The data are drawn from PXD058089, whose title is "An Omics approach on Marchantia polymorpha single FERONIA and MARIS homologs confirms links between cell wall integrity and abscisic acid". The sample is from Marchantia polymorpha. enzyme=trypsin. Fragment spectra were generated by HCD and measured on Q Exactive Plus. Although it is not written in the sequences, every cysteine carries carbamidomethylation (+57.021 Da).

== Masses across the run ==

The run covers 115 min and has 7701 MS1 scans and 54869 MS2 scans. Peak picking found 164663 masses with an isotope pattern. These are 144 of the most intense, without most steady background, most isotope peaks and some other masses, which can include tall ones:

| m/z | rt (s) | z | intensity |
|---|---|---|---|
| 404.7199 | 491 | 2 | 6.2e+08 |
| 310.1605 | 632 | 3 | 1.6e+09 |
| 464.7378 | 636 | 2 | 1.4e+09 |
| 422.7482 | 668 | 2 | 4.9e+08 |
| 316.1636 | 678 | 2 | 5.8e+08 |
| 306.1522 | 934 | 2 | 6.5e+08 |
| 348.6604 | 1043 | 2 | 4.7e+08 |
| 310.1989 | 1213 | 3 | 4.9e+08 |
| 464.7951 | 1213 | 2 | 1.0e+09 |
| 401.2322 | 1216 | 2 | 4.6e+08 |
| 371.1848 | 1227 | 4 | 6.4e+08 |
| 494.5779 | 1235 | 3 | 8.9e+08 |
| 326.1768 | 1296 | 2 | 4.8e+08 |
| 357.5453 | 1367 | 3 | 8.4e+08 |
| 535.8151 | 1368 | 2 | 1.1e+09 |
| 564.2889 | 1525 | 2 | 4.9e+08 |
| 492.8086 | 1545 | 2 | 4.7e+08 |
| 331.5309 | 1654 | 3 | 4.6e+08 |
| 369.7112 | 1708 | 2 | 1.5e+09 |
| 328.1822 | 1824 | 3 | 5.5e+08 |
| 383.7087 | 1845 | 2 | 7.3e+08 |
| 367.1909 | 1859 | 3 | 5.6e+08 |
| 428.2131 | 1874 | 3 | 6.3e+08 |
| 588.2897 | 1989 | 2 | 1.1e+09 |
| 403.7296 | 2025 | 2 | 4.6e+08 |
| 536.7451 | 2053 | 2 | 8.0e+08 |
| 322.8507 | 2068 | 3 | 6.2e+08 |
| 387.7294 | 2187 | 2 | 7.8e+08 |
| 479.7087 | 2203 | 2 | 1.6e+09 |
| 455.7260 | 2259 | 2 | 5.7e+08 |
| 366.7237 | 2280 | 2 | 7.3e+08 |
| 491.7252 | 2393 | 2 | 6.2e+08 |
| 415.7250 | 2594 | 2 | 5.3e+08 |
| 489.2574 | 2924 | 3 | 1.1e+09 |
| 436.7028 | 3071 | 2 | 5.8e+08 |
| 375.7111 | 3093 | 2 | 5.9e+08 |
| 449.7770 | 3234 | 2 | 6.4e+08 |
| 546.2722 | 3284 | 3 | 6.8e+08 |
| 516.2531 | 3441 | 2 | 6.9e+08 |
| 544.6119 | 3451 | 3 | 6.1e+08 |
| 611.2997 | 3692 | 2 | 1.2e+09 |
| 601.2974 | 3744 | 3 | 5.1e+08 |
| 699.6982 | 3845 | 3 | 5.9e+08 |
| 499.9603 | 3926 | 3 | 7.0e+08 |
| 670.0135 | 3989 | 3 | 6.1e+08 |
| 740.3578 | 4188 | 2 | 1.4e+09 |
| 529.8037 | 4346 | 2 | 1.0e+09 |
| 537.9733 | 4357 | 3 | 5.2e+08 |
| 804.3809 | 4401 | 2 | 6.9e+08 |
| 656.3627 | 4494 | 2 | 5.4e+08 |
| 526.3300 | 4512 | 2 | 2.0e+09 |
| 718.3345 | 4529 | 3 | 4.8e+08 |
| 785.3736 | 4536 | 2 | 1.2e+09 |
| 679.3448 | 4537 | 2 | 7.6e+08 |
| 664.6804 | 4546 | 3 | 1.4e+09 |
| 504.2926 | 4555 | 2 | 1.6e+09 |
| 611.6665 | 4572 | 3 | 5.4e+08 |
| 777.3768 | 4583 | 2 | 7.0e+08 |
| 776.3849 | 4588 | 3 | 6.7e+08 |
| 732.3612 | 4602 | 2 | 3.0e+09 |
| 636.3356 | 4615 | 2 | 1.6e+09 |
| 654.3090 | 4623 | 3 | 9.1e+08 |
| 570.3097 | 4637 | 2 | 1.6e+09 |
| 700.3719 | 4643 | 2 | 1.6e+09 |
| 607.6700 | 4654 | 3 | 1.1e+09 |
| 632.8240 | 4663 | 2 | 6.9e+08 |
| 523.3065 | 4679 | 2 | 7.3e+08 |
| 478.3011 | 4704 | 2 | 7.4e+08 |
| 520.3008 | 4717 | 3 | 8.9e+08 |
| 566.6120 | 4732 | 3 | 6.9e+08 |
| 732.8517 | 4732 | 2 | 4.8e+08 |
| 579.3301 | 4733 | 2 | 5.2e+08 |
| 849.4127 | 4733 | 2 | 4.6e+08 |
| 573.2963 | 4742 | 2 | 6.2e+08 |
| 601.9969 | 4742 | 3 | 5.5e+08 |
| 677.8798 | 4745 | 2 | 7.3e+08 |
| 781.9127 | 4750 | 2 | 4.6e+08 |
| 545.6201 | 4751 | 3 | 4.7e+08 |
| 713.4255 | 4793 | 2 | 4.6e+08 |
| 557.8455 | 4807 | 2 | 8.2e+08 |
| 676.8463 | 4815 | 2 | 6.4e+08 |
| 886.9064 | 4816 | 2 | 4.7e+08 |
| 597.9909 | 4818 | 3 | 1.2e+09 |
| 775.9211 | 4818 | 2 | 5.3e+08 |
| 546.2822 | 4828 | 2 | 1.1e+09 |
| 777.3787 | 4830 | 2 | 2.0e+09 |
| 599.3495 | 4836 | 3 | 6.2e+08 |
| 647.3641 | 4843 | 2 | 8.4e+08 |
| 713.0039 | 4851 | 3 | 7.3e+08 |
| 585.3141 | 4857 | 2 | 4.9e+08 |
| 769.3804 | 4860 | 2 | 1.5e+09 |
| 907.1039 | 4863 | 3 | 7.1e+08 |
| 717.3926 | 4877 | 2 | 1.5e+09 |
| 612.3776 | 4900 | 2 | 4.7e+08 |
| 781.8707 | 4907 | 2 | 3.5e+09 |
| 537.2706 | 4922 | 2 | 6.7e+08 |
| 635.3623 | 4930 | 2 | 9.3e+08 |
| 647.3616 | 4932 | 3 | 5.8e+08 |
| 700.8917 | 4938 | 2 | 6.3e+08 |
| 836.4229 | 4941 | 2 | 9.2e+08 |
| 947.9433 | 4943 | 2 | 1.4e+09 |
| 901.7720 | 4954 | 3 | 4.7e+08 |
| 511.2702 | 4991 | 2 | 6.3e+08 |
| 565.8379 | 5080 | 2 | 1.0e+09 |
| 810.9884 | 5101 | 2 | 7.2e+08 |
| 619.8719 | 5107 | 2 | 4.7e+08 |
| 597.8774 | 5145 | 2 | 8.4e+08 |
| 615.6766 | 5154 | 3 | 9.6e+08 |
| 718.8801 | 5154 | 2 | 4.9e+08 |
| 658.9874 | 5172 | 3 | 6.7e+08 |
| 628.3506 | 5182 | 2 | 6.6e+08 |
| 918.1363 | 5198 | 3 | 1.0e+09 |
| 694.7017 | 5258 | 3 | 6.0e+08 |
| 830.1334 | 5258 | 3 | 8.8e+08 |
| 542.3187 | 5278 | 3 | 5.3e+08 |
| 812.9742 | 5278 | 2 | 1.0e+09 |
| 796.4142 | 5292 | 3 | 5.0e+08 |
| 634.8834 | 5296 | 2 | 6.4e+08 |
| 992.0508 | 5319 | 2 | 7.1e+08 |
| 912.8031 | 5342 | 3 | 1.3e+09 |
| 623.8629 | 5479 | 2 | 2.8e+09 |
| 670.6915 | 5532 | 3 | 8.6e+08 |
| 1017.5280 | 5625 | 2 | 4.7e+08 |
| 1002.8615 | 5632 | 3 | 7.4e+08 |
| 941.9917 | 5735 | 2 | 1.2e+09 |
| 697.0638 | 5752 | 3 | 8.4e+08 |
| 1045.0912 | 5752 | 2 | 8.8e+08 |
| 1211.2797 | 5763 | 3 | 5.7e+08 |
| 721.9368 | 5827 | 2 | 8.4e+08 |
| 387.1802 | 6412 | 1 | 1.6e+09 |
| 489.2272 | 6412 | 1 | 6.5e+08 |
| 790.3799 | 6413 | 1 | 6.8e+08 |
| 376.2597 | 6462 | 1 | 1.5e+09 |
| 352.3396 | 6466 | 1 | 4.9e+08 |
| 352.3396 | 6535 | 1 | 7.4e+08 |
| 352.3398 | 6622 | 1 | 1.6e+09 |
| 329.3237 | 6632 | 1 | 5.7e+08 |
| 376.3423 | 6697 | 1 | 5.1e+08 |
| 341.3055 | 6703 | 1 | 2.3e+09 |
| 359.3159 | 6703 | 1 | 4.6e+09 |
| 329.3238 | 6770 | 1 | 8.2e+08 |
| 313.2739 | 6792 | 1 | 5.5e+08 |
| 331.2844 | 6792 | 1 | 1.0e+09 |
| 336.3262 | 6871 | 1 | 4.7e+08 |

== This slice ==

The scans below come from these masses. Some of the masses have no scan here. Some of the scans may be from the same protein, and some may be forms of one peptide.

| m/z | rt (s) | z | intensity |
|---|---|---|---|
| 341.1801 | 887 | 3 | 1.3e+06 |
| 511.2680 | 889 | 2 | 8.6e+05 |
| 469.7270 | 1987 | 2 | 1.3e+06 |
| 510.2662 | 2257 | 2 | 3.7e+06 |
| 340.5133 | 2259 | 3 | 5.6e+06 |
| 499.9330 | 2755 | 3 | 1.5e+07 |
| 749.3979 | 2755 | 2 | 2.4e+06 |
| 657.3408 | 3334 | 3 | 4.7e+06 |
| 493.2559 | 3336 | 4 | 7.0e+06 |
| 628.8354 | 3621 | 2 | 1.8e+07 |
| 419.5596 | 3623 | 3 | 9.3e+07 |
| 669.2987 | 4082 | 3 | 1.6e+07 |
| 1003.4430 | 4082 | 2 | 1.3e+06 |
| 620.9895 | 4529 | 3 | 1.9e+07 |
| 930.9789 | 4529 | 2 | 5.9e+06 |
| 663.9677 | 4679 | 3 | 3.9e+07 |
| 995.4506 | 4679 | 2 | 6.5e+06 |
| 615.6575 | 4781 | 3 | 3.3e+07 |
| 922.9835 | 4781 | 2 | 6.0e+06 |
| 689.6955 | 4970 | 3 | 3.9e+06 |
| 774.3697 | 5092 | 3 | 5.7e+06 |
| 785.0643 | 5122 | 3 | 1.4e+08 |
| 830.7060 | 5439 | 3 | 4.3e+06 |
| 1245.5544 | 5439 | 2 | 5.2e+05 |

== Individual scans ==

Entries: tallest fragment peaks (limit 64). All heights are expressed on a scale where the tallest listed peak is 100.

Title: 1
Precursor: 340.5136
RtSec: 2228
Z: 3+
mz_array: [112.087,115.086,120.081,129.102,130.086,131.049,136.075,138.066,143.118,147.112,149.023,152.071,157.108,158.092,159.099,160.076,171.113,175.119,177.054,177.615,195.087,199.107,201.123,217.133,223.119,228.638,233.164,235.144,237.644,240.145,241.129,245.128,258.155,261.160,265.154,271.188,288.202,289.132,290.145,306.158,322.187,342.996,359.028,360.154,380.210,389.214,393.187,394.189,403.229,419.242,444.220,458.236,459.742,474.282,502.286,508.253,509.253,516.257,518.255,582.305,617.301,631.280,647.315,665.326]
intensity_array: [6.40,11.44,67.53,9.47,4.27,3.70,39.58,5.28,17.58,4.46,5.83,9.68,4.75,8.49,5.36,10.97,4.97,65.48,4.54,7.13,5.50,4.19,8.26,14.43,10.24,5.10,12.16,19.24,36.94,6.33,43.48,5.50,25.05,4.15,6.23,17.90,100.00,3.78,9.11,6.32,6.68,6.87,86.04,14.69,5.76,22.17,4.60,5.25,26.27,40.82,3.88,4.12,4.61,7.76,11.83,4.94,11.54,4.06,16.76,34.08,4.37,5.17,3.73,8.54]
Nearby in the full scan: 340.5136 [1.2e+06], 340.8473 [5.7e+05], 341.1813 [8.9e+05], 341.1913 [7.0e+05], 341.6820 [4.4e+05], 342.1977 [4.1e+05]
Peak assignments: 175.119 [y(1)]; 288.202 [y(2)]; 403.229 [y(3)]; 518.255 [y(4)]; 665.326 [y(5)]; 459.742 [y(7)^2]; 258.155 [b(2)]; 617.301 [b(5)]; 157.108 [y(1)-H2O]; 158.092 [y(1)-NH3]; 647.315 [y(5)-H2O]; 240.145 [b(2)-H2O]; 241.129 [b(2)-NH3]; 360.154 [internal PFD]; 516.257 [internal RPFD]; 112.087 [immonium R-NH3]; 120.081 [immonium F]
What it could be:
1. TRPFDDIR (near certain, 99%)
From: Phospho-2-dehydro-3-deoxyheptonate aldolase (AXG93_4346s1040, A0A176WRX1)

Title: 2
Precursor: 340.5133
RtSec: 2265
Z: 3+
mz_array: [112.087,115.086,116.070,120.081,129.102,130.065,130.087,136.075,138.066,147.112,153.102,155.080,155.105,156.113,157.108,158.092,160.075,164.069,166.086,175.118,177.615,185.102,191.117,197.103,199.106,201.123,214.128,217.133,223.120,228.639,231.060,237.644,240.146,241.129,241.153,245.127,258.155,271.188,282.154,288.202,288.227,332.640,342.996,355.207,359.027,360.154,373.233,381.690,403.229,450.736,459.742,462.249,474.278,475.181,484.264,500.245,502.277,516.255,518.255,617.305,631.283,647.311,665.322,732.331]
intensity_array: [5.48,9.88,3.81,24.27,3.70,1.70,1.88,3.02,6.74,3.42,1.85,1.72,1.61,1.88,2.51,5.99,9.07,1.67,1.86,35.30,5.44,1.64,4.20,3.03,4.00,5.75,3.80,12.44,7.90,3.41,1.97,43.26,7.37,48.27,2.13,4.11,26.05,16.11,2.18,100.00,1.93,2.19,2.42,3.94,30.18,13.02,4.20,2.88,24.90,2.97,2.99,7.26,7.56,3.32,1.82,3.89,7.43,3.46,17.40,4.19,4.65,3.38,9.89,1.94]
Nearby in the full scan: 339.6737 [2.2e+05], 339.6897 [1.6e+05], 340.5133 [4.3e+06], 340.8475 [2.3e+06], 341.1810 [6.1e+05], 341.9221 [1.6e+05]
Same precursor as scan 1. Shared peaks include that scan's b(2), b(5), y(1), y(2), y(3), y(4), y(5) and y(7)^2.
Peak assignments: 175.118 [y(1)]; 288.202 [y(2)]; 403.229 [y(3)]; 518.255 [y(4)]; 665.322 [y(5)]; 381.690 [y(6)^2]; 459.742 [y(7)^2]; 258.155 [b(2)]; 355.207 [b(3)]; 502.277 [b(4)]; 617.305 [b(5)]; 732.331 [b(6)]; 157.108 [y(1)-H2O]; 158.092 [y(1)-NH3]; 500.245 [y(4)-H2O]; 647.311 [y(5)-H2O]; 450.736 [y(7)-H2O^2]; 240.146 [b(2)-H2O]; 241.129 [b(2)-NH3]; 484.264 [b(4)-H2O]; 474.278 [a(4)]; 217.133 [internal PF-CO]; 231.060 [internal DD]; 245.127 [internal PF]; 360.154 [internal PFD]; 475.181 [internal PFDD]; 516.255 [internal RPFD]; 112.087 [immonium R-NH3]; 120.081 [immonium F]
What it could be:
1. TRPFDDIR (near certain, 99%)
From: Phospho-2-dehydro-3-deoxyheptonate aldolase (AXG93_4346s1040, A0A176WRX1)

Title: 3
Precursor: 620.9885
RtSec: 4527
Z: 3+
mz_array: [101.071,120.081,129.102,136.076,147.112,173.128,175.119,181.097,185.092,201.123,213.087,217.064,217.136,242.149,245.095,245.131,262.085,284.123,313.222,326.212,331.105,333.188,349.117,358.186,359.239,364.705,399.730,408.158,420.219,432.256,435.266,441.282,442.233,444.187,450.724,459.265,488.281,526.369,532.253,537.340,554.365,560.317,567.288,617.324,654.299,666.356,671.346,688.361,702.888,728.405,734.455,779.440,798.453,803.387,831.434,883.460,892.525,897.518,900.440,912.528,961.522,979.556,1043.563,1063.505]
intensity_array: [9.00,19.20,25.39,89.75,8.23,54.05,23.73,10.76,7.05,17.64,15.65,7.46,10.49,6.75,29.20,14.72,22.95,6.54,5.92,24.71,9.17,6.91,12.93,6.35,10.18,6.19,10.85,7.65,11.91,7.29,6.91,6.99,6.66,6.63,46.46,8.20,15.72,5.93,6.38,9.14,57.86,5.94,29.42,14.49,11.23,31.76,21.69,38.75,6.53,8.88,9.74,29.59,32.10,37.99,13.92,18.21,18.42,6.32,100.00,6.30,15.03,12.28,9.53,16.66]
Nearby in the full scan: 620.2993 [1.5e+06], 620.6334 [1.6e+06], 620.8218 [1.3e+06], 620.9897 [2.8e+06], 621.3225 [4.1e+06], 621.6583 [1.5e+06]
Peak assignments: 175.119 [y(1)]; 359.239 [y(3)]; 488.281 [y(4)]; 617.324 [y(5)]; 688.361 [y(6)]; 803.387 [y(7)]; 900.440 [y(8)]; 450.724 [y(8)^2]; 1063.505 [y(9)]; 532.253 [y(9)^2]; 654.299 [y(11)^2]; 313.222 [b(3)]; 441.282 [b(4)]; 554.365 [b(5)]; 326.212 [b(6)^2]; 798.453 [b(7)]; 399.730 [b(7)^2]; 961.522 [b(8)]; 537.340 [b(5)-NH3]; 734.455 [b(7)-CH4SO]; 897.518 [b(8)-CH4SO]; 526.369 [a(5)]; 185.092 [internal PD-CO]; 213.087 [internal PD]; 242.149 [internal LQ]; 245.095 [internal PM[Oxidation]]; 284.123 [internal PDA]; 408.158 [internal PM[Oxidation]Y]; 101.071 [immonium Q]; 136.076 [immonium Y]
What it could be:
1. KALQLPM[Oxidation]YPDAEELAR (near certain, 99%)
From: Phospho-2-dehydro-3-deoxyheptonate aldolase (AXG93_4346s1040, A0A176WRX1)

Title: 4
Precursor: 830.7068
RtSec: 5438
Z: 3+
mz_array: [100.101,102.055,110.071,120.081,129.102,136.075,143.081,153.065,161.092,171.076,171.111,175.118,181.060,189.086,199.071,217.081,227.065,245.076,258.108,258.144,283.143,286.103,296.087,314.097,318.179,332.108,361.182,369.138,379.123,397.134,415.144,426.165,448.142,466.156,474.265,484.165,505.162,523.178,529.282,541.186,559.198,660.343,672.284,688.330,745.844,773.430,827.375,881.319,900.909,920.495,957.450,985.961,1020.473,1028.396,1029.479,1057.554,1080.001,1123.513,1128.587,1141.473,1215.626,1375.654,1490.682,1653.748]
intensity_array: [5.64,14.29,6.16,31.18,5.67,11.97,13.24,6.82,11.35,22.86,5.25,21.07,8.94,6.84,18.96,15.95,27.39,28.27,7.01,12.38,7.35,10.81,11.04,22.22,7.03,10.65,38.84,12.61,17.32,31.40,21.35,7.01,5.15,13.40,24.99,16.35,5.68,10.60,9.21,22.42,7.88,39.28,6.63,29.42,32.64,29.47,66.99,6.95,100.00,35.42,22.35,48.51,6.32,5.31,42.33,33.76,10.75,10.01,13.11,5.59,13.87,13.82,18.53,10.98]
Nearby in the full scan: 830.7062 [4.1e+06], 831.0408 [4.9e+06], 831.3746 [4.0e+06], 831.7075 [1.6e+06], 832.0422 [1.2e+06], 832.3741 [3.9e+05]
Peak assignments: 175.118 [y(1)]; 361.182 [y(3)]; 474.265 [y(4)]; 660.343 [y(5)]; 773.430 [y(6)]; 920.495 [y(7)]; 1057.554 [y(8)]; 529.282 [y(8)^2]; 1128.587 [y(9)]; 1215.626 [y(10)]; 1375.654 [y(11)]; 688.330 [y(11)^2]; 1490.682 [y(12)]; 745.844 [y(12)^2]; 1653.748 [y(13)]; 827.375 [y(13)^2]; 900.909 [y(14)^2]; 957.450 [y(15)^2]; 985.961 [y(16)^2]; 1029.479 [y(17)^2]; 1080.001 [y(18)^2]; 1123.513 [y(19)^2]; 245.076 [b(2)]; 332.108 [b(3)]; 1020.473 [y(17)-H2O^2]; 227.065 [b(2)-H2O]; 314.097 [b(3)-H2O]; 415.144 [b(4)-H2O]; 559.198 [b(6)-H2O]; 672.284 [b(7)-H2O]; 102.055 [a(1)]; 217.081 [a(2)]; 161.092 [internal ST-CO]; 171.076 [internal ST-H2O]; 171.111 [internal GL]; 189.086 [internal ST]; 258.144 [internal SGL]; 318.179 [internal GLF]; 426.165 [internal FYD]; 110.071 [immonium H]; 120.081 [immonium F]; 136.075 [immonium Y]
What it could be:
1. EDSTSGLFYDCSAHFLWIGER (near certain, 99%)
From: Phospho-2-dehydro-3-deoxyheptonate aldolase (AXG93_4346s1040, A0A176WRX1)

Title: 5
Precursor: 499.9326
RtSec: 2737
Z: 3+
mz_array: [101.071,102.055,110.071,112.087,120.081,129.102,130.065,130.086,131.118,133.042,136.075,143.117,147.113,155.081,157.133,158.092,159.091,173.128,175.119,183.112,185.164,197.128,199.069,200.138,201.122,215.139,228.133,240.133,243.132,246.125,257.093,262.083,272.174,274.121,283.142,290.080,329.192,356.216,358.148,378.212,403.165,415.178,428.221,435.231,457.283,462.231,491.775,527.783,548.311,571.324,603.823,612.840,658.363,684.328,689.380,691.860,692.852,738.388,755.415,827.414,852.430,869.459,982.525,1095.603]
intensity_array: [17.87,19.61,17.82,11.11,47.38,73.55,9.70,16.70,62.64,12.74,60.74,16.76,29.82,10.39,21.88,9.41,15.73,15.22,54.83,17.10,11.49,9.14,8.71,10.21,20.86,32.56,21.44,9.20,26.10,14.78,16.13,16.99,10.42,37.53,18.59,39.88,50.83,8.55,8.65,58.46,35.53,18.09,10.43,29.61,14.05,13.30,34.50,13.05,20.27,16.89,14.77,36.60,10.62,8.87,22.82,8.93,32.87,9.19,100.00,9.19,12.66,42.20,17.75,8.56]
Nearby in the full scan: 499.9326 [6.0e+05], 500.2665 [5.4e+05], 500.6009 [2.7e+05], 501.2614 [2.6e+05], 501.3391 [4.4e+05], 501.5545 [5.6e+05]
Peak assignments: 175.119 [y(1)]; 329.192 [y(3)]; 457.283 [y(4)]; 571.324 [y(5)]; 658.363 [y(6)]; 755.415 [y(7)]; 378.212 [y(7)^2]; 869.459 [y(8)]; 435.231 [y(8)^2]; 491.775 [y(9)^2]; 548.311 [y(10)^2]; 612.840 [y(11)^2]; 692.852 [y(12)^2]; 274.121 [b(2)]; 403.165 [b(3)]; 158.092 [y(1)-NH3]; 738.388 [y(7)-NH3]; 852.430 [y(8)-NH3]; 246.125 [a(2)]; 155.081 [internal PG]; 200.138 [internal LN-CO]; 215.139 [internal EI-CO]; 228.133 [internal LN]; 243.132 [internal EI]; 262.083 [internal CE-CO]; 290.080 [internal CE]; 356.216 [internal EIL]; 102.055 [immonium E]; 112.087 [immonium R-NH3]; 133.042 [immonium C(cam)]
What it could be:
1. LCEILNPSNKPGR (near certain, 99%)
From: Phospho-2-dehydro-3-deoxyheptonate aldolase (AXG93_4346s1040, A0A176WRX1)

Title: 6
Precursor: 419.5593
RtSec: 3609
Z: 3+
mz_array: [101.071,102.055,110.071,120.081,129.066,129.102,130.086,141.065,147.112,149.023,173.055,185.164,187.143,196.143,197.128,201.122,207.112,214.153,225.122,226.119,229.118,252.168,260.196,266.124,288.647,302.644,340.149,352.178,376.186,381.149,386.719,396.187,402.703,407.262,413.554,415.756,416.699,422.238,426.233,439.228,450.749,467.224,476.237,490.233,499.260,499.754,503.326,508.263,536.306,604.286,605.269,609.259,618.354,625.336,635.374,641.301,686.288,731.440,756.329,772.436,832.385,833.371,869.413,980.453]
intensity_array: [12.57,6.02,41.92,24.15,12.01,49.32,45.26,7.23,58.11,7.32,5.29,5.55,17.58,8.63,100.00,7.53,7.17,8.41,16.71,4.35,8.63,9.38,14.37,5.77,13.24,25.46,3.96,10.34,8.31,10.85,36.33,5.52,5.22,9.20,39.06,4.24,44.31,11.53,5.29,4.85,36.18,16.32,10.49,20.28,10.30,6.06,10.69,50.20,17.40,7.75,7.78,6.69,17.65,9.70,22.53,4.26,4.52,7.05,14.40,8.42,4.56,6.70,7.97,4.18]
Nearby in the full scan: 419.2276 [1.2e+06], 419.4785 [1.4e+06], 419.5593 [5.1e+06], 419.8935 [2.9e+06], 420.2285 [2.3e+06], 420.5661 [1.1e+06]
Peak assignments: 147.112 [y(1)]; 260.196 [y(2)]; 407.262 [y(3)]; 536.306 [y(4)]; 635.374 [y(5)]; 772.436 [y(6)]; 386.719 [y(6)^2]; 422.238 [y(7)^2]; 450.749 [y(8)^2]; 508.263 [y(9)^2]; 129.102 [y(1)-H2O]; 130.086 [y(1)-NH3]; 618.354 [y(5)-NH3]; 499.260 [y(9)-H2O^2]; 499.754 [y(9)-NH3^2]; 225.122 [b(2)-NH3]; 340.149 [b(3)-NH3]; 396.187 [b(4)-H2O]; 467.224 [b(5)-H2O]; 604.286 [b(6)-H2O]; 605.269 [b(6)-NH3]; 302.644 [b(6)-H2O^2]; 352.178 [b(7)-H2O^2]; 832.385 [b(8)-H2O]; 833.371 [b(8)-NH3]; 416.699 [b(8)-H2O^2]; 490.233 [b(9)-H2O^2]; 101.071 [a(1)]; 214.153 [a(2)]; 413.554 [precursor-H2O^3]; 129.066 [internal GA]; 173.055 [internal DG]; 201.122 [internal LD-CO]; 229.118 [internal LD]; 266.124 [internal GAH]; 376.186 [internal VEF]; 381.149 [internal DGAH]; 102.055 [immonium E]; 110.071 [immonium H]; 120.081 [immonium F]
What it could be:
1. QLDGAHVEFLK (near certain, 99%)
From: Phospho-2-dehydro-3-deoxyheptonate aldolase (AXG93_4346s1040, A0A176WRX1)

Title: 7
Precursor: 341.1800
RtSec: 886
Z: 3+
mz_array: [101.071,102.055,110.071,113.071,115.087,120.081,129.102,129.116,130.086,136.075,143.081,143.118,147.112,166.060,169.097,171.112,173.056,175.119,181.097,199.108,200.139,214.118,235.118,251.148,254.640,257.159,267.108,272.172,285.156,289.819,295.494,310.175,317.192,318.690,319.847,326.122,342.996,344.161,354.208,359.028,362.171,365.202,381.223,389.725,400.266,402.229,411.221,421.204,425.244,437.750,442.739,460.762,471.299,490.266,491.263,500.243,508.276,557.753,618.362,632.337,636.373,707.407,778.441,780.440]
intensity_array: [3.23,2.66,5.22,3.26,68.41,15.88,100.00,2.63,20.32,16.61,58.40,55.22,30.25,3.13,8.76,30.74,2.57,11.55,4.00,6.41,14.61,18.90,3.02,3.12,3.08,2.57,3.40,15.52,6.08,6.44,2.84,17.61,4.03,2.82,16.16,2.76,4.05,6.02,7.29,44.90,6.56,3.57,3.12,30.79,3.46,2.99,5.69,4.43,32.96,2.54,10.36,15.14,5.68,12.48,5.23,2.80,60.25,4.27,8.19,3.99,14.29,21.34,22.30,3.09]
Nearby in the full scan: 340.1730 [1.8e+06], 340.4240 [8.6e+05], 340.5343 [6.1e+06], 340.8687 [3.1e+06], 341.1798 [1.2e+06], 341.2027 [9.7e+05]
Peak assignments: 175.119 [y(1)]; 272.172 [y(2)]; 400.266 [y(3)]; 471.299 [y(4)]; 402.229 [y(7)^2]; 437.750 [y(8)^2]; 365.202 [y(6)-NH3^2]; 319.847 [precursor-CH4SO^3]; 101.071 [immonium Q]; 120.081 [immonium F]
What it could be:
1. M[Oxidation]AGQFAKPR (very likely, 90%)
From: Phospho-2-dehydro-3-deoxyheptonate aldolase (AXG93_4346s1040, A0A176WRX1)
Another precursor seems to contribute: VAAAAKPTYK (3+), giving 147.112 [y(1)]; 171.112 [b(2)]; 310.175 [y(2)]; 411.221 [y(3)]; 508.276 [y(4)]; 636.373 [y(5)]; 707.407 [y(6)]; 778.441 [y(7)]

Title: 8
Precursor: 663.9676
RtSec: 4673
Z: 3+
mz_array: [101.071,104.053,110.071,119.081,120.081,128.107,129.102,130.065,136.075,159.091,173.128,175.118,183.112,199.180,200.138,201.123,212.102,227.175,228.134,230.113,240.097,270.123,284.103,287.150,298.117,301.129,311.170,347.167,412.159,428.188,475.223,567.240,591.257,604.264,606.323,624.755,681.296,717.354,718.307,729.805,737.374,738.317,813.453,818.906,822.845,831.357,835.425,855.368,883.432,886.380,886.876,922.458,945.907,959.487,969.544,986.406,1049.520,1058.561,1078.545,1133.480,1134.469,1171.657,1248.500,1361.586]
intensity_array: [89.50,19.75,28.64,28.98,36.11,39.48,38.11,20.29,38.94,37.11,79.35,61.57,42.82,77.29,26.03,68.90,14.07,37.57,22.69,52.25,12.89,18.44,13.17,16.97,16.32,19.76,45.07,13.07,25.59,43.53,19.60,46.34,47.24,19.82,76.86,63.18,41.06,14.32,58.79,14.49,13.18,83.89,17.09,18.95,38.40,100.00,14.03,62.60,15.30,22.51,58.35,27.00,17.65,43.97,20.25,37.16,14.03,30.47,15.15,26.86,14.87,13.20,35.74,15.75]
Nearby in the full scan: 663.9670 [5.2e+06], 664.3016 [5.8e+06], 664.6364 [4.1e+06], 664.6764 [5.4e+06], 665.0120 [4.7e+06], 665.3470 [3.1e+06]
Peak assignments: 175.118 [y(1)]; 347.167 [y(3)]; 475.223 [y(4)]; 604.264 [y(5)]; 718.307 [y(6)]; 855.368 [y(7)]; 428.188 [y(7)^2]; 986.406 [y(8)]; 1133.480 [y(9)]; 567.240 [y(9)^2]; 1248.500 [y(10)]; 624.755 [y(10)^2]; 1361.586 [y(11)]; 681.296 [y(11)^2]; 738.317 [y(12)^2]; 831.357 [y(13)^2]; 945.907 [y(15)^2]; 201.123 [b(2)]; 729.805 [y(12)-NH3^2]; 822.845 [y(13)-NH3^2]; 886.380 [y(14)-H2O^2]; 886.876 [y(14)-NH3^2]; 183.112 [b(2)-H2O]; 311.170 [b(3)-H2O]; 173.128 [a(2)]; 200.138 [internal NL-CO]; 212.102 [internal TQ-H2O]; 228.134 [internal NL]; 230.113 [internal TQ]; 301.129 [internal WN]; 101.071 [immonium Q]; 104.053 [immonium M]; 110.071 [immonium H]; 120.081 [immonium F]; 159.091 [immonium W]
What it could be:
1. VTQWNLDFMHNEQGDR (near certain, 99%)
From: Phospho-2-dehydro-3-deoxyheptonate aldolase (AXG93_4346s1040, A0A176WRX1)
Another precursor seems to contribute: ELKPTMLVGVSTQPGAFSK (3+), giving 606.323 [y(6)]; 813.453 [b(7)]; 835.425 [y(8)]; 922.458 [y(9)]; 969.544 [b(9)]; 1078.545 [y(11)]

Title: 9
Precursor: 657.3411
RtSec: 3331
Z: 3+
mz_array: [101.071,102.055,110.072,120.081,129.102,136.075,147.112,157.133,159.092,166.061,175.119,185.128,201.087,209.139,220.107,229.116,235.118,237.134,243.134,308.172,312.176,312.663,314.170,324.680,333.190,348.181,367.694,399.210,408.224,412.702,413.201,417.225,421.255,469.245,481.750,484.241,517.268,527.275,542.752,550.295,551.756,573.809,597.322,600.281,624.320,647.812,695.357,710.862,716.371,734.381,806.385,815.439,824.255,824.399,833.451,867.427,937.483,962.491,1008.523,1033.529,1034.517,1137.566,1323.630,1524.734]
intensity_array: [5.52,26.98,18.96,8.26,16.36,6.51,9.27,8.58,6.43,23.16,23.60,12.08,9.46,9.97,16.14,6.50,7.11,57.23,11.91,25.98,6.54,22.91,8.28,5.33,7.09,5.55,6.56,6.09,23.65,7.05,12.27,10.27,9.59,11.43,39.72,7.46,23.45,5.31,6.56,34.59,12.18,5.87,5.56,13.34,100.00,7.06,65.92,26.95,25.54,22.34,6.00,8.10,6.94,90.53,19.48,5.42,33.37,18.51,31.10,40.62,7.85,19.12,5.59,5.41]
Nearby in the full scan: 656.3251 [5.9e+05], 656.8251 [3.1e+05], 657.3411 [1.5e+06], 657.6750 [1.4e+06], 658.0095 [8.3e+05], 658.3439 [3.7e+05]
Peak assignments: 175.119 [y(1)]; 312.176 [y(2)]; 399.210 [y(3)]; 624.320 [y(5)]; 312.663 [y(5)^2]; 695.357 [y(6)]; 348.181 [y(6)^2]; 824.399 [y(7)]; 412.702 [y(7)^2]; 937.483 [y(8)]; 469.245 [y(8)^2]; 1008.523 [y(9)]; 1137.566 [y(10)]; 710.862 [y(13)^2]; 237.134 [b(2)]; 308.172 [b(3)]; 421.255 [b(4)]; 550.295 [b(5)]; 734.381 [b(7)]; 367.694 [b(7)^2]; 833.451 [b(8)]; 417.225 [b(8)^2]; 962.491 [b(9)]; 481.750 [b(9)^2]; 1033.529 [b(10)]; 517.268 [b(10)^2]; 573.809 [b(11)^2]; 806.385 [y(7)-H2O]; 716.371 [b(7)-H2O]; 815.439 [b(8)-H2O]; 408.224 [b(8)-H2O^2]; 209.139 [a(2)]; 157.133 [internal AI-CO]; 185.128 [internal AI]; 201.087 [internal EA]; 229.116 [internal VE]; 243.134 [internal IE]; 314.170 [internal AIE]; 413.201 [internal EPSV]; 484.241 [internal PSVEA]; 597.322 [internal PSVEAI]; 101.071 [immonium Q]; 102.055 [immonium E]; 110.072 [immonium H]
What it could be:
1. VHAIEPSVEAIEAPQSHR (near certain, 99%)
From: Phospho-2-dehydro-3-deoxyheptonate aldolase (AXG93_4346s1040, A0A176WRX1)

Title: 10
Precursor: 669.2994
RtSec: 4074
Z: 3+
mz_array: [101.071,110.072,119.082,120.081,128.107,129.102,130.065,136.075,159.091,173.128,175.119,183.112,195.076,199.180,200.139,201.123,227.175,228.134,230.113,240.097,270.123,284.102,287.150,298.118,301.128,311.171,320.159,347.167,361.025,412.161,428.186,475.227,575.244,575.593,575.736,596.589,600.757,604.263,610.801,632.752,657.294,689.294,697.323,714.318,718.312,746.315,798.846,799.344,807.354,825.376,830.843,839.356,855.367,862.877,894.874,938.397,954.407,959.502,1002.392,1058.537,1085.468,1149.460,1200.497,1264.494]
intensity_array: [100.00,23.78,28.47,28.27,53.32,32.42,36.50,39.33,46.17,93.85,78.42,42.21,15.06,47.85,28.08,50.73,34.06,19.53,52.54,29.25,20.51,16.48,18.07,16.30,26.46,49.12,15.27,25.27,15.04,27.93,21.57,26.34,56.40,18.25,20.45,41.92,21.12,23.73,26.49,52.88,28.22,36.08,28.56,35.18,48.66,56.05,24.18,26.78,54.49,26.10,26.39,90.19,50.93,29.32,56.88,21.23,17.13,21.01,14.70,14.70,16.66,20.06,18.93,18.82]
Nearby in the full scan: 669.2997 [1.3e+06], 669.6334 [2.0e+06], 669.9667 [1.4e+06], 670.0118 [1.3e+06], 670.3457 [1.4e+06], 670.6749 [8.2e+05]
Relative to scan 8, the neutral mass is about 16.00 Da heavier. Recurring here: that scan's b(2), y(1), y(3), y(4), y(5), y(6), y(7) and y(7)^2. Moved by the same mass, divided by the ion's charge: scan 8's y(8) to 1002.392, y(9) to 1149.460, y(9)^2 to 575.244, y(10) to 1264.494, y(10)^2 to 632.752.
Peak assignments: 175.119 [y(1)]; 347.167 [y(3)]; 475.227 [y(4)]; 604.263 [y(5)]; 718.312 [y(6)]; 855.367 [y(7)]; 428.186 [y(7)^2]; 1002.392 [y(8)]; 1149.460 [y(9)]; 575.244 [y(9)^2]; 1264.494 [y(10)]; 632.752 [y(10)^2]; 689.294 [y(11)^2]; 746.315 [y(12)^2]; 839.356 [y(13)^2]; 201.123 [b(2)]; 1085.468 [y(9)-CH4SO]; 1200.497 [y(10)-CH4SO]; 600.757 [y(10)-CH4SO^2]; 657.294 [y(11)-CH4SO^2]; 714.318 [y(12)-CH4SO^2]; 807.354 [y(13)-CH4SO^2]; 830.843 [y(13)-NH3^2]; 894.874 [y(14)-NH3^2]; 183.112 [b(2)-H2O]; 311.171 [b(3)-H2O]; 173.128 [a(2)]; 200.139 [internal NL-CO]; 228.134 [internal NL]; 230.113 [internal TQ]; 301.128 [internal WN]; 101.071 [immonium Q]; 110.072 [immonium H]; 120.081 [immonium F]; 159.091 [immonium W]
What it could be:
1. VTQWNLDFM[Oxidation]HNEQGDR (near certain, 99%)
From: Phospho-2-dehydro-3-deoxyheptonate aldolase (AXG93_4346s1040, A0A176WRX1)

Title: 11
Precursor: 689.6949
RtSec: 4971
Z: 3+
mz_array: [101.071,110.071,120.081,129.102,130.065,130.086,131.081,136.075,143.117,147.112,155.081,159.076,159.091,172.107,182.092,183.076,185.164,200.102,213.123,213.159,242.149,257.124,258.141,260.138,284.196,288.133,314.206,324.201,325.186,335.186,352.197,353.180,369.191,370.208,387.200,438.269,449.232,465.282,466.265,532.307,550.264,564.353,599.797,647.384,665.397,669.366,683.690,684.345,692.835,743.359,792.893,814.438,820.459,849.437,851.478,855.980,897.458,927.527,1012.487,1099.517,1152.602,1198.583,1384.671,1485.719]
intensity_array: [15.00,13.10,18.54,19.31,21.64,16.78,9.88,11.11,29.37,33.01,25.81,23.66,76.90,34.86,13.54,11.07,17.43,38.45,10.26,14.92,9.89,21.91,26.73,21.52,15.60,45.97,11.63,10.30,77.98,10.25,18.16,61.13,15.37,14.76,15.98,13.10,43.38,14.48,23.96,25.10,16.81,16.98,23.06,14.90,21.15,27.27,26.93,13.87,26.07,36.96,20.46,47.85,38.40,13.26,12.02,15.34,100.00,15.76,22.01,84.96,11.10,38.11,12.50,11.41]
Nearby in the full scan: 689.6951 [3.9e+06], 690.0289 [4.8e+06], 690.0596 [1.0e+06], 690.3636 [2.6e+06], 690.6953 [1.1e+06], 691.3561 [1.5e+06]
Peak assignments: 147.112 [y(1)]; 532.307 [y(5)]; 669.366 [y(6)]; 335.186 [y(6)^2]; 897.458 [y(8)]; 449.232 [y(8)^2]; 1012.487 [y(9)]; 1099.517 [y(10)]; 550.264 [y(10)^2]; 1198.583 [y(11)]; 599.797 [y(11)^2]; 1384.671 [y(12)]; 692.835 [y(12)^2]; 1485.719 [y(13)]; 743.359 [y(13)^2]; 792.893 [y(14)^2]; 849.437 [y(15)^2]; 200.102 [b(2)]; 257.124 [b(3)]; 370.208 [b(4)]; 129.102 [y(1)-H2O]; 130.086 [y(1)-NH3]; 258.141 [y(5)-NH3^2]; 182.092 [b(2)-H2O]; 183.076 [b(2)-NH3]; 352.197 [b(4)-H2O]; 353.180 [b(4)-NH3]; 465.282 [b(5)-H2O]; 466.265 [b(5)-NH3]; 564.353 [b(6)-H2O]; 665.397 [b(7)-H2O]; 851.478 [b(8)-H2O]; 1152.602 [b(11)-H2O]; 101.071 [a(1)]; 172.107 [a(2)]; 683.690 [precursor-H2O^3]; 185.164 [internal IV-CO]; 213.159 [internal IV]; 242.149 [internal AGI]; 260.138 [internal TW-CO]; 284.196 [internal GII]; 288.133 [internal TW]; 314.206 [internal IVT]; 369.191 [internal VTW-H2O]; 387.200 [internal VTW]; 110.071 [immonium H]; 159.091 [immonium W]
What it could be:
1. QAGIIVTWVSDPMHGNTIK (near certain, 99%)
From: Phospho-2-dehydro-3-deoxyheptonate aldolase (AXG93_4346s1040, A0A176WRX1)

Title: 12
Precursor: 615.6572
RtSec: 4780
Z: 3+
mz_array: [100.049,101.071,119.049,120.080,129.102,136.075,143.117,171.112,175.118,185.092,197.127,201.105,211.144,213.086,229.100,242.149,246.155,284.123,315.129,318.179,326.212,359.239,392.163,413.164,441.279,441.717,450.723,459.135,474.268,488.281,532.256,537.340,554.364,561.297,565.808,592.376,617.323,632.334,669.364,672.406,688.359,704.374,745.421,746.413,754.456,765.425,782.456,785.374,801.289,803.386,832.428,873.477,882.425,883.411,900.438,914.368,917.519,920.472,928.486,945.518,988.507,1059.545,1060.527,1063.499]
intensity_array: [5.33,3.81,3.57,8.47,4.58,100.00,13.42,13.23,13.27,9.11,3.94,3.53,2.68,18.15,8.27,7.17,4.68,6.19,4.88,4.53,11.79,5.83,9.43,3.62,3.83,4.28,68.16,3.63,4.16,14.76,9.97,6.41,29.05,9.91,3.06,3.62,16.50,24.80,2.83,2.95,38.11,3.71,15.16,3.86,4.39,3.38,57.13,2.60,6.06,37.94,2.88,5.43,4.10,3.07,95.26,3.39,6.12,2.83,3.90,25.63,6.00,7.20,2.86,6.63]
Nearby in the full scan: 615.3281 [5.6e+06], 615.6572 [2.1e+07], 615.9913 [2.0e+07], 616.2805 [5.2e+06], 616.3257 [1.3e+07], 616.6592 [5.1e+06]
Compared with scan 3, the neutral mass is about 15.99 Da lighter. Recurring here: that scan's y(4), y(5), y(6), y(7), y(8), y(8)^2, y(9) and y(9)^2. Shifted by that mass: that scan's b(7) to 782.456, b(8) to 945.518.
Peak assignments: 175.118 [y(1)]; 246.155 [y(2)]; 359.239 [y(3)]; 488.281 [y(4)]; 617.323 [y(5)]; 688.359 [y(6)]; 803.386 [y(7)]; 900.438 [y(8)]; 450.723 [y(8)^2]; 1063.499 [y(9)]; 532.256 [y(9)^2]; 441.279 [b(4)]; 554.364 [b(5)]; 326.212 [b(6)^2]; 782.456 [b(7)]; 945.518 [b(8)]; 785.374 [y(7)-H2O]; 882.425 [y(8)-H2O]; 883.411 [y(8)-NH3]; 441.717 [y(8)-H2O^2]; 537.340 [b(5)-NH3]; 765.425 [b(7)-NH3]; 928.486 [b(8)-NH3]; 754.456 [a(7)]; 917.519 [a(8)]; 185.092 [internal PD-CO]; 201.105 [internal PM-CO]; 211.144 [internal LP]; 213.086 [internal PD]; 229.100 [internal PM]; 284.123 [internal PDA]; 392.163 [internal PMY]; 413.164 [internal PDAE]; 101.071 [immonium Q]; 136.075 [immonium Y]
What it could be:
1. KALQLPMYPDAEELAR (near certain, 99%)
From: Phospho-2-dehydro-3-deoxyheptonate aldolase (AXG93_4346s1040, A0A176WRX1)
Another precursor seems to contribute: GIADQIASAVER (2+), giving 171.112 [b(2)]; 242.149 [b(3)]; 474.268 [y(4)]; 561.297 [y(5)]; 632.334 [y(6)]; 745.421 [y(7)]; 873.477 [y(8)]; 988.507 [y(9)]; 1059.545 [y(10)]

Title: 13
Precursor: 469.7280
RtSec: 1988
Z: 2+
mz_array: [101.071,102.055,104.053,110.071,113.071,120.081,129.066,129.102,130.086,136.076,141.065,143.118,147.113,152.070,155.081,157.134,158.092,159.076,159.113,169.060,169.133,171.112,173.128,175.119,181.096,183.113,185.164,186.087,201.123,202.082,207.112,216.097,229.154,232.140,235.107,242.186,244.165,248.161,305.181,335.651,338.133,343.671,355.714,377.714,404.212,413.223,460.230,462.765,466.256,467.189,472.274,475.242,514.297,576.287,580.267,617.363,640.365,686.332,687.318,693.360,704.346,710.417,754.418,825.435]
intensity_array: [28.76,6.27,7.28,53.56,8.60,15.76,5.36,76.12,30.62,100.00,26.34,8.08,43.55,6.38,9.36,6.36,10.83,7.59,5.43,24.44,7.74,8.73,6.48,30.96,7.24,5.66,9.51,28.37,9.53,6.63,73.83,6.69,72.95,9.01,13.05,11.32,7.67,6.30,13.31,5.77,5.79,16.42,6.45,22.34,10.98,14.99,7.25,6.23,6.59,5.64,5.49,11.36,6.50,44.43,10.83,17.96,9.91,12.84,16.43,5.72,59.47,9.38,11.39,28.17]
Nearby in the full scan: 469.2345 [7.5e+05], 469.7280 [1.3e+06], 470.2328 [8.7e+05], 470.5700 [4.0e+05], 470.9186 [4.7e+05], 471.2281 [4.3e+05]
Peak assignments: 175.119 [y(1)]; 475.242 [y(3)]; 576.287 [y(4)]; 704.346 [y(5)]; 235.107 [b(2)]; 158.092 [y(1)-NH3]; 686.332 [y(5)-H2O]; 687.318 [y(5)-NH3]; 343.671 [y(5)-H2O^2]; 207.112 [a(2)]; 101.071 [immonium Q]; 136.076 [immonium Y]
What it could be:
1. AYQTNWR (very likely, 95%)
From: Fe2OG dioxygenase domain-containing protein (Mp_5g00520, A0AAF6BDH2)

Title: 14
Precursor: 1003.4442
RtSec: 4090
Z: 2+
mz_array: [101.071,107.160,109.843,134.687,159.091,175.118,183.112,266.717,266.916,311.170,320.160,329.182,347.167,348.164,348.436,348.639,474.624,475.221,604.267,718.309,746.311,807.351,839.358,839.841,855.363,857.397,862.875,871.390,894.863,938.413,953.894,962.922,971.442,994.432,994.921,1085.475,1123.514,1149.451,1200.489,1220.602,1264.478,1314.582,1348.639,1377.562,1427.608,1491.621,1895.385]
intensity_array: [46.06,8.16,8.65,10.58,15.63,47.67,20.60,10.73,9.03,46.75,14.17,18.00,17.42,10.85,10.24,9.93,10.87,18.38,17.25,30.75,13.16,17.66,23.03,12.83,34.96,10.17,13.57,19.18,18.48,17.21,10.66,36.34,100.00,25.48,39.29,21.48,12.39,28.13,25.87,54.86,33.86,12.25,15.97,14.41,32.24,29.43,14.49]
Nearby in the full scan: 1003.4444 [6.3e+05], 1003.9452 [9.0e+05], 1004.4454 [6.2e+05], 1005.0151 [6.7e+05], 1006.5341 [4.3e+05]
Same neutral mass as scan 10, at another charge and at about the same time. Recurring here: scan 10's y(4), y(5), y(6), y(7), y(9), y(10), y(12)^2 and y(13)^2.
Peak assignments: 175.118 [y(1)]; 347.167 [y(3)]; 475.221 [y(4)]; 604.267 [y(5)]; 718.309 [y(6)]; 855.363 [y(7)]; 1149.451 [y(9)]; 1264.478 [y(10)]; 1377.562 [y(11)]; 1491.621 [y(12)]; 746.311 [y(12)^2]; 839.358 [y(13)^2]; 953.894 [y(15)^2]; 329.182 [b(3)]; 857.397 [b(7)]; 1085.475 [y(9)-CH4SO]; 1200.489 [y(10)-CH4SO]; 807.351 [y(13)-CH4SO^2]; 894.863 [y(14)-NH3^2]; 183.112 [b(2)-H2O]; 311.170 [b(3)-H2O]; 971.442 [precursor-CH4SO^2]; 994.432 [precursor-H2O^2]; 994.921 [precursor-NH3^2]; 101.071 [immonium Q]; 159.091 [immonium W]
What it could be:
1. VTQWNLDFM[Oxidation]HNEQGDR (near certain, 99%)
From: Phospho-2-dehydro-3-deoxyheptonate aldolase (AXG93_4346s1040, A0A176WRX1)

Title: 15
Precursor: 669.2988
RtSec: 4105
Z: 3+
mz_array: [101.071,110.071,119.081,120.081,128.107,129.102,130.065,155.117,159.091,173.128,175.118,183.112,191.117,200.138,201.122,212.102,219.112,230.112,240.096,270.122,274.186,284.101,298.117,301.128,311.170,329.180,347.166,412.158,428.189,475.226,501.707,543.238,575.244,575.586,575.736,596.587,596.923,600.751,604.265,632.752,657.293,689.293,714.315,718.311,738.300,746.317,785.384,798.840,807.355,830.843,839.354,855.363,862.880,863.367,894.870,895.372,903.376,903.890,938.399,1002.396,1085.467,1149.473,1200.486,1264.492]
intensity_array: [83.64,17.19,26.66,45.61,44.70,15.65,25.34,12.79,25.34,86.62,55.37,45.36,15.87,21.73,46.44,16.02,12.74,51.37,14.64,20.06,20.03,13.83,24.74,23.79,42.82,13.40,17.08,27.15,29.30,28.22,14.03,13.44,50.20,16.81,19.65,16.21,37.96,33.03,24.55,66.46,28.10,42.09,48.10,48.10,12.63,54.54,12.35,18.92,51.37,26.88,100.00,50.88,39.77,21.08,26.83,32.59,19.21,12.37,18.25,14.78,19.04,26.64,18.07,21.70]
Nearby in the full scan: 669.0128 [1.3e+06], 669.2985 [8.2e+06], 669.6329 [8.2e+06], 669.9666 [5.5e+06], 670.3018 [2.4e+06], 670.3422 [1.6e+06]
The same neutral mass as scan 14, in a different charge state and at about the same time. Shared peaks include that scan's y(4), y(5), y(6), y(7), y(9), y(10), y(12)^2 and y(13)^2.
Peak assignments: 175.118 [y(1)]; 347.166 [y(3)]; 475.226 [y(4)]; 604.265 [y(5)]; 718.311 [y(6)]; 855.363 [y(7)]; 428.189 [y(7)^2]; 1002.396 [y(8)]; 501.707 [y(8)^2]; 1149.473 [y(9)]; 575.244 [y(9)^2]; 1264.492 [y(10)]; 632.752 [y(10)^2]; 689.293 [y(11)^2]; 746.317 [y(12)^2]; 839.354 [y(13)^2]; 903.376 [y(14)^2]; 201.122 [b(2)]; 329.180 [b(3)]; 938.399 [y(8)-CH4SO]; 1085.467 [y(9)-CH4SO]; 543.238 [y(9)-CH4SO^2]; 600.751 [y(10)-CH4SO^2]; 657.293 [y(11)-CH4SO^2]; 714.315 [y(12)-CH4SO^2]; 807.355 [y(13)-CH4SO^2]; 830.843 [y(13)-NH3^2]; 894.870 [y(14)-NH3^2]; 183.112 [b(2)-H2O]; 311.170 [b(3)-H2O]; 173.128 [a(2)]; 212.102 [internal TQ-H2O]; 230.112 [internal TQ]; 301.128 [internal WN]; 101.071 [immonium Q]; 110.071 [immonium H]; 120.081 [immonium F]; 159.091 [immonium W]; 895.372 [y(14)-NH3^2+i]
What it could be:
1. VTQWNLDFM[Oxidation]HNEQGDR (near certain, 99%)
From: Phospho-2-dehydro-3-deoxyheptonate aldolase (AXG93_4346s1040, A0A176WRX1)

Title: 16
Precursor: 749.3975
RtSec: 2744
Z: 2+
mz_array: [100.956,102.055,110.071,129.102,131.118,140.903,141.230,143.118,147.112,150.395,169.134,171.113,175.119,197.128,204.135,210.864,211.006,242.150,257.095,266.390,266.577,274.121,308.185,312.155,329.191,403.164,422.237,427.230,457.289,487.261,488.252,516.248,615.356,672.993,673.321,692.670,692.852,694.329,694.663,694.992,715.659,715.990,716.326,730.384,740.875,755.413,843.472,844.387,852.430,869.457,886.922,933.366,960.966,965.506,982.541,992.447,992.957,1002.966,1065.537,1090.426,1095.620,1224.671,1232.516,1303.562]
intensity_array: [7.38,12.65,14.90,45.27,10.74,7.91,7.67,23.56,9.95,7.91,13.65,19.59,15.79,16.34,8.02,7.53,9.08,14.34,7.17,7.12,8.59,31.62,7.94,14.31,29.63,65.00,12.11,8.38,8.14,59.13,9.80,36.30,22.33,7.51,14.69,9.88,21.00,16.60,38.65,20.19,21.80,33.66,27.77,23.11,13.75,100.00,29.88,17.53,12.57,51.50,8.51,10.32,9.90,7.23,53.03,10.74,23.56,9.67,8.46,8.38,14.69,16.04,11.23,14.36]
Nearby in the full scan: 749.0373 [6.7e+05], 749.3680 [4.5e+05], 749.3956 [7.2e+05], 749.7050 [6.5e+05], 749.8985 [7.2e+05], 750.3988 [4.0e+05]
The same neutral mass as scan 5, in a different charge state and at about the same time. The peaks in common include that scan's b(2), b(3), y(1), y(3), y(4), y(7), y(8) and y(12)^2.
Peak assignments: 175.119 [y(1)]; 329.191 [y(3)]; 457.289 [y(4)]; 755.413 [y(7)]; 869.457 [y(8)]; 982.541 [y(9)]; 1095.620 [y(10)]; 1224.671 [y(11)]; 692.852 [y(12)^2]; 274.121 [b(2)]; 403.164 [b(3)]; 516.248 [b(4)]; 852.430 [y(8)-NH3]; 965.506 [y(9)-NH3]; 488.252 [a(4)]; 740.875 [precursor-NH3^2]; 427.230 [internal PSNK]; 102.055 [immonium E]
What it could be:
1. LCEILNPSNKPGR (near certain, 99%)
From: Phospho-2-dehydro-3-deoxyheptonate aldolase (AXG93_4346s1040, A0A176WRX1)

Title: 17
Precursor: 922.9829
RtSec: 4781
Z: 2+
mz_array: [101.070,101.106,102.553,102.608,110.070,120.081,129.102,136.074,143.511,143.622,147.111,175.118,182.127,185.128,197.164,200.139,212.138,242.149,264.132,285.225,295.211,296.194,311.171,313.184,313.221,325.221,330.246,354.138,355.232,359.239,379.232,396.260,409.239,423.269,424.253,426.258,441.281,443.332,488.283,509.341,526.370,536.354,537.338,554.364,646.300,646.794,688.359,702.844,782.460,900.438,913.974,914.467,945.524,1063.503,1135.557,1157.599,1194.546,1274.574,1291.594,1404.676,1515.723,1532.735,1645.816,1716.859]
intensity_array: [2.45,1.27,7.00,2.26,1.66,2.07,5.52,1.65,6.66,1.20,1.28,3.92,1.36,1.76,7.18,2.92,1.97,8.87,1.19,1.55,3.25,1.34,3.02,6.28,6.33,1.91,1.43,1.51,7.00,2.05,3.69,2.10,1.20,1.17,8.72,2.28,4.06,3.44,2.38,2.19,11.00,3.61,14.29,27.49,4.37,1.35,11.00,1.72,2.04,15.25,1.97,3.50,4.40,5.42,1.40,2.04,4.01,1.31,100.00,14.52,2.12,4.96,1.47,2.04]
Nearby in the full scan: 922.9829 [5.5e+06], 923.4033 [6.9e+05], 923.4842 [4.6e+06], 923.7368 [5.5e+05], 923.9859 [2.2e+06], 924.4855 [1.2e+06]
Same neutral mass as scan 12, in a different charge state and at about the same time. Shared peaks include scan 12's b(7), b(8), y(1), y(3), y(4), y(6), y(8) and y(9).
Peak assignments: 175.118 [y(1)]; 359.239 [y(3)]; 488.283 [y(4)]; 688.359 [y(6)]; 900.438 [y(8)]; 1063.503 [y(9)]; 1194.546 [y(10)]; 1291.594 [y(11)]; 646.300 [y(11)^2]; 1404.676 [y(12)]; 702.844 [y(12)^2]; 1532.735 [y(13)]; 1645.816 [y(14)]; 1716.859 [y(15)]; 200.139 [b(2)]; 313.221 [b(3)]; 441.281 [b(4)]; 554.364 [b(5)]; 782.460 [b(7)]; 945.524 [b(8)]; 1157.599 [b(10)]; 1274.574 [y(11)-NH3]; 1515.723 [y(13)-NH3]; 182.127 [b(2)-H2O]; 295.211 [b(3)-H2O]; 296.194 [b(3)-NH3]; 423.269 [b(4)-H2O]; 424.253 [b(4)-NH3]; 536.354 [b(5)-H2O]; 537.338 [b(5)-NH3]; 101.106 [a(1)]; 285.225 [a(3)]; 526.370 [a(5)]; 913.974 [precursor-H2O^2]; 914.467 [precursor-NH3^2]; 185.128 [internal AL]; 242.149 [internal LQ]; 313.184 [internal ALQ]; 355.232 [internal LQL]; 101.070 [immonium Q]; 136.074 [immonium Y]
What it could be:
1. KALQLPMYPDAEELAR (near certain, 99%)
From: Phospho-2-dehydro-3-deoxyheptonate aldolase (AXG93_4346s1040, A0A176WRX1)

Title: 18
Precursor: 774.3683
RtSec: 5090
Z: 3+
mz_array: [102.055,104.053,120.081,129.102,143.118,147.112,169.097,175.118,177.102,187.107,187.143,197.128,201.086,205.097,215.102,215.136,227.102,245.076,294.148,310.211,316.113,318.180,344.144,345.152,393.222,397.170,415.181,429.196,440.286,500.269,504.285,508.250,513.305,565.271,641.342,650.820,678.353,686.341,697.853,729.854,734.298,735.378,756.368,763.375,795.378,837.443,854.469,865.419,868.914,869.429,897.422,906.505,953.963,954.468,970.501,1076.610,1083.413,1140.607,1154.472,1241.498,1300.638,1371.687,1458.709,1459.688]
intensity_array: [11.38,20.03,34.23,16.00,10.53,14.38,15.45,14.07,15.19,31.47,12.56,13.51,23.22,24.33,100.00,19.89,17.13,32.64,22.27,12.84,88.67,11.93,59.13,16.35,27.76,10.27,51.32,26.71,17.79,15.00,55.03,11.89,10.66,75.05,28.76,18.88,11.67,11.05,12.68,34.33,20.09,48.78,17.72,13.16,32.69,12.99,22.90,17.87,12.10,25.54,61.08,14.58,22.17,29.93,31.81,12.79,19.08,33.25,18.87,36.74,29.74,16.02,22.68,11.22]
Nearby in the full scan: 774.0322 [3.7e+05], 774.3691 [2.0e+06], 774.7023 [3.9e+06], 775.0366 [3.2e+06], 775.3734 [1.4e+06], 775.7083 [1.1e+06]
Peak assignments: 147.112 [y(1)]; 294.148 [y(2)]; 504.285 [y(4)]; 641.342 [y(5)]; 756.368 [y(6)]; 970.501 [y(8)]; 1140.607 [y(10)]; 1300.638 [y(11)]; 650.820 [y(11)^2]; 686.341 [y(12)^2]; 1458.709 [y(13)]; 729.854 [y(13)^2]; 795.378 [y(14)^2]; 868.914 [y(15)^2]; 897.422 [y(16)^2]; 953.963 [y(17)^2]; 215.102 [b(2)]; 344.144 [b(3)]; 415.181 [b(4)]; 129.102 [y(1)-H2O]; 440.286 [y(4)-CH4SO]; 906.505 [y(8)-CH4SO]; 1076.610 [y(10)-CH4SO]; 697.853 [y(13)-CH4SO^2]; 763.375 [y(14)-CH4SO^2]; 865.419 [y(16)-CH4SO^2]; 397.170 [b(4)-H2O]; 187.107 [a(2)]; 177.102 [internal GF-CO]; 201.086 [internal EA]; 205.097 [internal GF]; 245.076 [internal DE]; 316.113 [internal DEA]; 318.180 [internal LGF]; 429.196 [internal DEAL]; 102.055 [immonium E]; 104.053 [immonium M]; 120.081 [immonium F]; 954.468 [y(17)^2+i]
What it could be:
1. VDEALGFMSACGLTLDHPIM[Oxidation]K (near certain, 99%)
From: Phospho-2-dehydro-3-deoxyheptonate aldolase (AXG93_4346s1040, A0A176WRX1)

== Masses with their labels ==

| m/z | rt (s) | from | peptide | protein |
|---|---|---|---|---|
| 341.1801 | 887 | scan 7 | M[Oxidation]AGQFAKPR | Phospho-2-dehydro-3-deoxyheptonate aldolase (A0A176WRX1) |
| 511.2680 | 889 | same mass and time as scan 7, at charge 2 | M[Oxidation]AGQFAKPR | Phospho-2-dehydro-3-deoxyheptonate aldolase (A0A176WRX1) |
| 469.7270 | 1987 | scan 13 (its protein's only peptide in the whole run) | AYQTNWR | Fe2OG dioxygenase domain-containing protein (A0AAF6BDH2) (rests on one peptide) |
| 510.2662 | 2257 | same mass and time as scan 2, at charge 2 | TRPFDDIR | Phospho-2-dehydro-3-deoxyheptonate aldolase (A0A176WRX1) |
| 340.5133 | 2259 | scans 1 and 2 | TRPFDDIR | Phospho-2-dehydro-3-deoxyheptonate aldolase (A0A176WRX1) |
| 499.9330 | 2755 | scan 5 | LCEILNPSNKPGR | Phospho-2-dehydro-3-deoxyheptonate aldolase (A0A176WRX1) |
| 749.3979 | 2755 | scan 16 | LCEILNPSNKPGR | Phospho-2-dehydro-3-deoxyheptonate aldolase (A0A176WRX1) |
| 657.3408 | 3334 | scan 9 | VHAIEPSVEAIEAPQSHR | Phospho-2-dehydro-3-deoxyheptonate aldolase (A0A176WRX1) |
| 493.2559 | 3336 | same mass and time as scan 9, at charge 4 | VHAIEPSVEAIEAPQSHR | Phospho-2-dehydro-3-deoxyheptonate aldolase (A0A176WRX1) |
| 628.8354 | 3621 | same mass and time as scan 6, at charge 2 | QLDGAHVEFLK | Phospho-2-dehydro-3-deoxyheptonate aldolase (A0A176WRX1) |
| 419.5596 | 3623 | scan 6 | QLDGAHVEFLK | Phospho-2-dehydro-3-deoxyheptonate aldolase (A0A176WRX1) |
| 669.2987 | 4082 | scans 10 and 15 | VTQWNLDFM[Oxidation]HNEQGDR | Phospho-2-dehydro-3-deoxyheptonate aldolase (A0A176WRX1) |
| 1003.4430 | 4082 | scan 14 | VTQWNLDFM[Oxidation]HNEQGDR | Phospho-2-dehydro-3-deoxyheptonate aldolase (A0A176WRX1) |
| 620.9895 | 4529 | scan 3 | KALQLPM[Oxidation]YPDAEELAR | Phospho-2-dehydro-3-deoxyheptonate aldolase (A0A176WRX1) |
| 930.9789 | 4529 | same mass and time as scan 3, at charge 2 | KALQLPM[Oxidation]YPDAEELAR | Phospho-2-dehydro-3-deoxyheptonate aldolase (A0A176WRX1) |
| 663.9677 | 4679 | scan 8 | VTQWNLDFMHNEQGDR | Phospho-2-dehydro-3-deoxyheptonate aldolase (A0A176WRX1) |
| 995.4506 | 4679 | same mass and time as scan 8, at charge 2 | VTQWNLDFMHNEQGDR | Phospho-2-dehydro-3-deoxyheptonate aldolase (A0A176WRX1) |
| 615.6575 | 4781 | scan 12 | KALQLPMYPDAEELAR | Phospho-2-dehydro-3-deoxyheptonate aldolase (A0A176WRX1) |
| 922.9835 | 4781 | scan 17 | KALQLPMYPDAEELAR | Phospho-2-dehydro-3-deoxyheptonate aldolase (A0A176WRX1) |
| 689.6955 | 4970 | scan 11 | QAGIIVTWVSDPMHGNTIK | Phospho-2-dehydro-3-deoxyheptonate aldolase (A0A176WRX1) |
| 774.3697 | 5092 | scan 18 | VDEALGFMSACGLTLDHPIM[Oxidation]K | Phospho-2-dehydro-3-deoxyheptonate aldolase (A0A176WRX1) |
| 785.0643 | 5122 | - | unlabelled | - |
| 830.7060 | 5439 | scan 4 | EDSTSGLFYDCSAHFLWIGER | Phospho-2-dehydro-3-deoxyheptonate aldolase (A0A176WRX1) |
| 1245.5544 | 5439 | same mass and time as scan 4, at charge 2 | EDSTSGLFYDCSAHFLWIGER | Phospho-2-dehydro-3-deoxyheptonate aldolase (A0A176WRX1) |

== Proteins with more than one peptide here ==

- Scans 1, 2, 3, 4, 5, 6, 7, 8, 9, 10, 11, 12, 14, 15, 16, 17 and 18: 10 peptides of Phospho-2-dehydro-3-deoxyheptonate aldolase (AXG93_4346s1040, A0A176WRX1). These scans cover residues 62-79, 91-106, 186-194, 259-274, 282-302, 324-344, 347-357, 379-391, 416-434 and 442-449 of its 538 residues.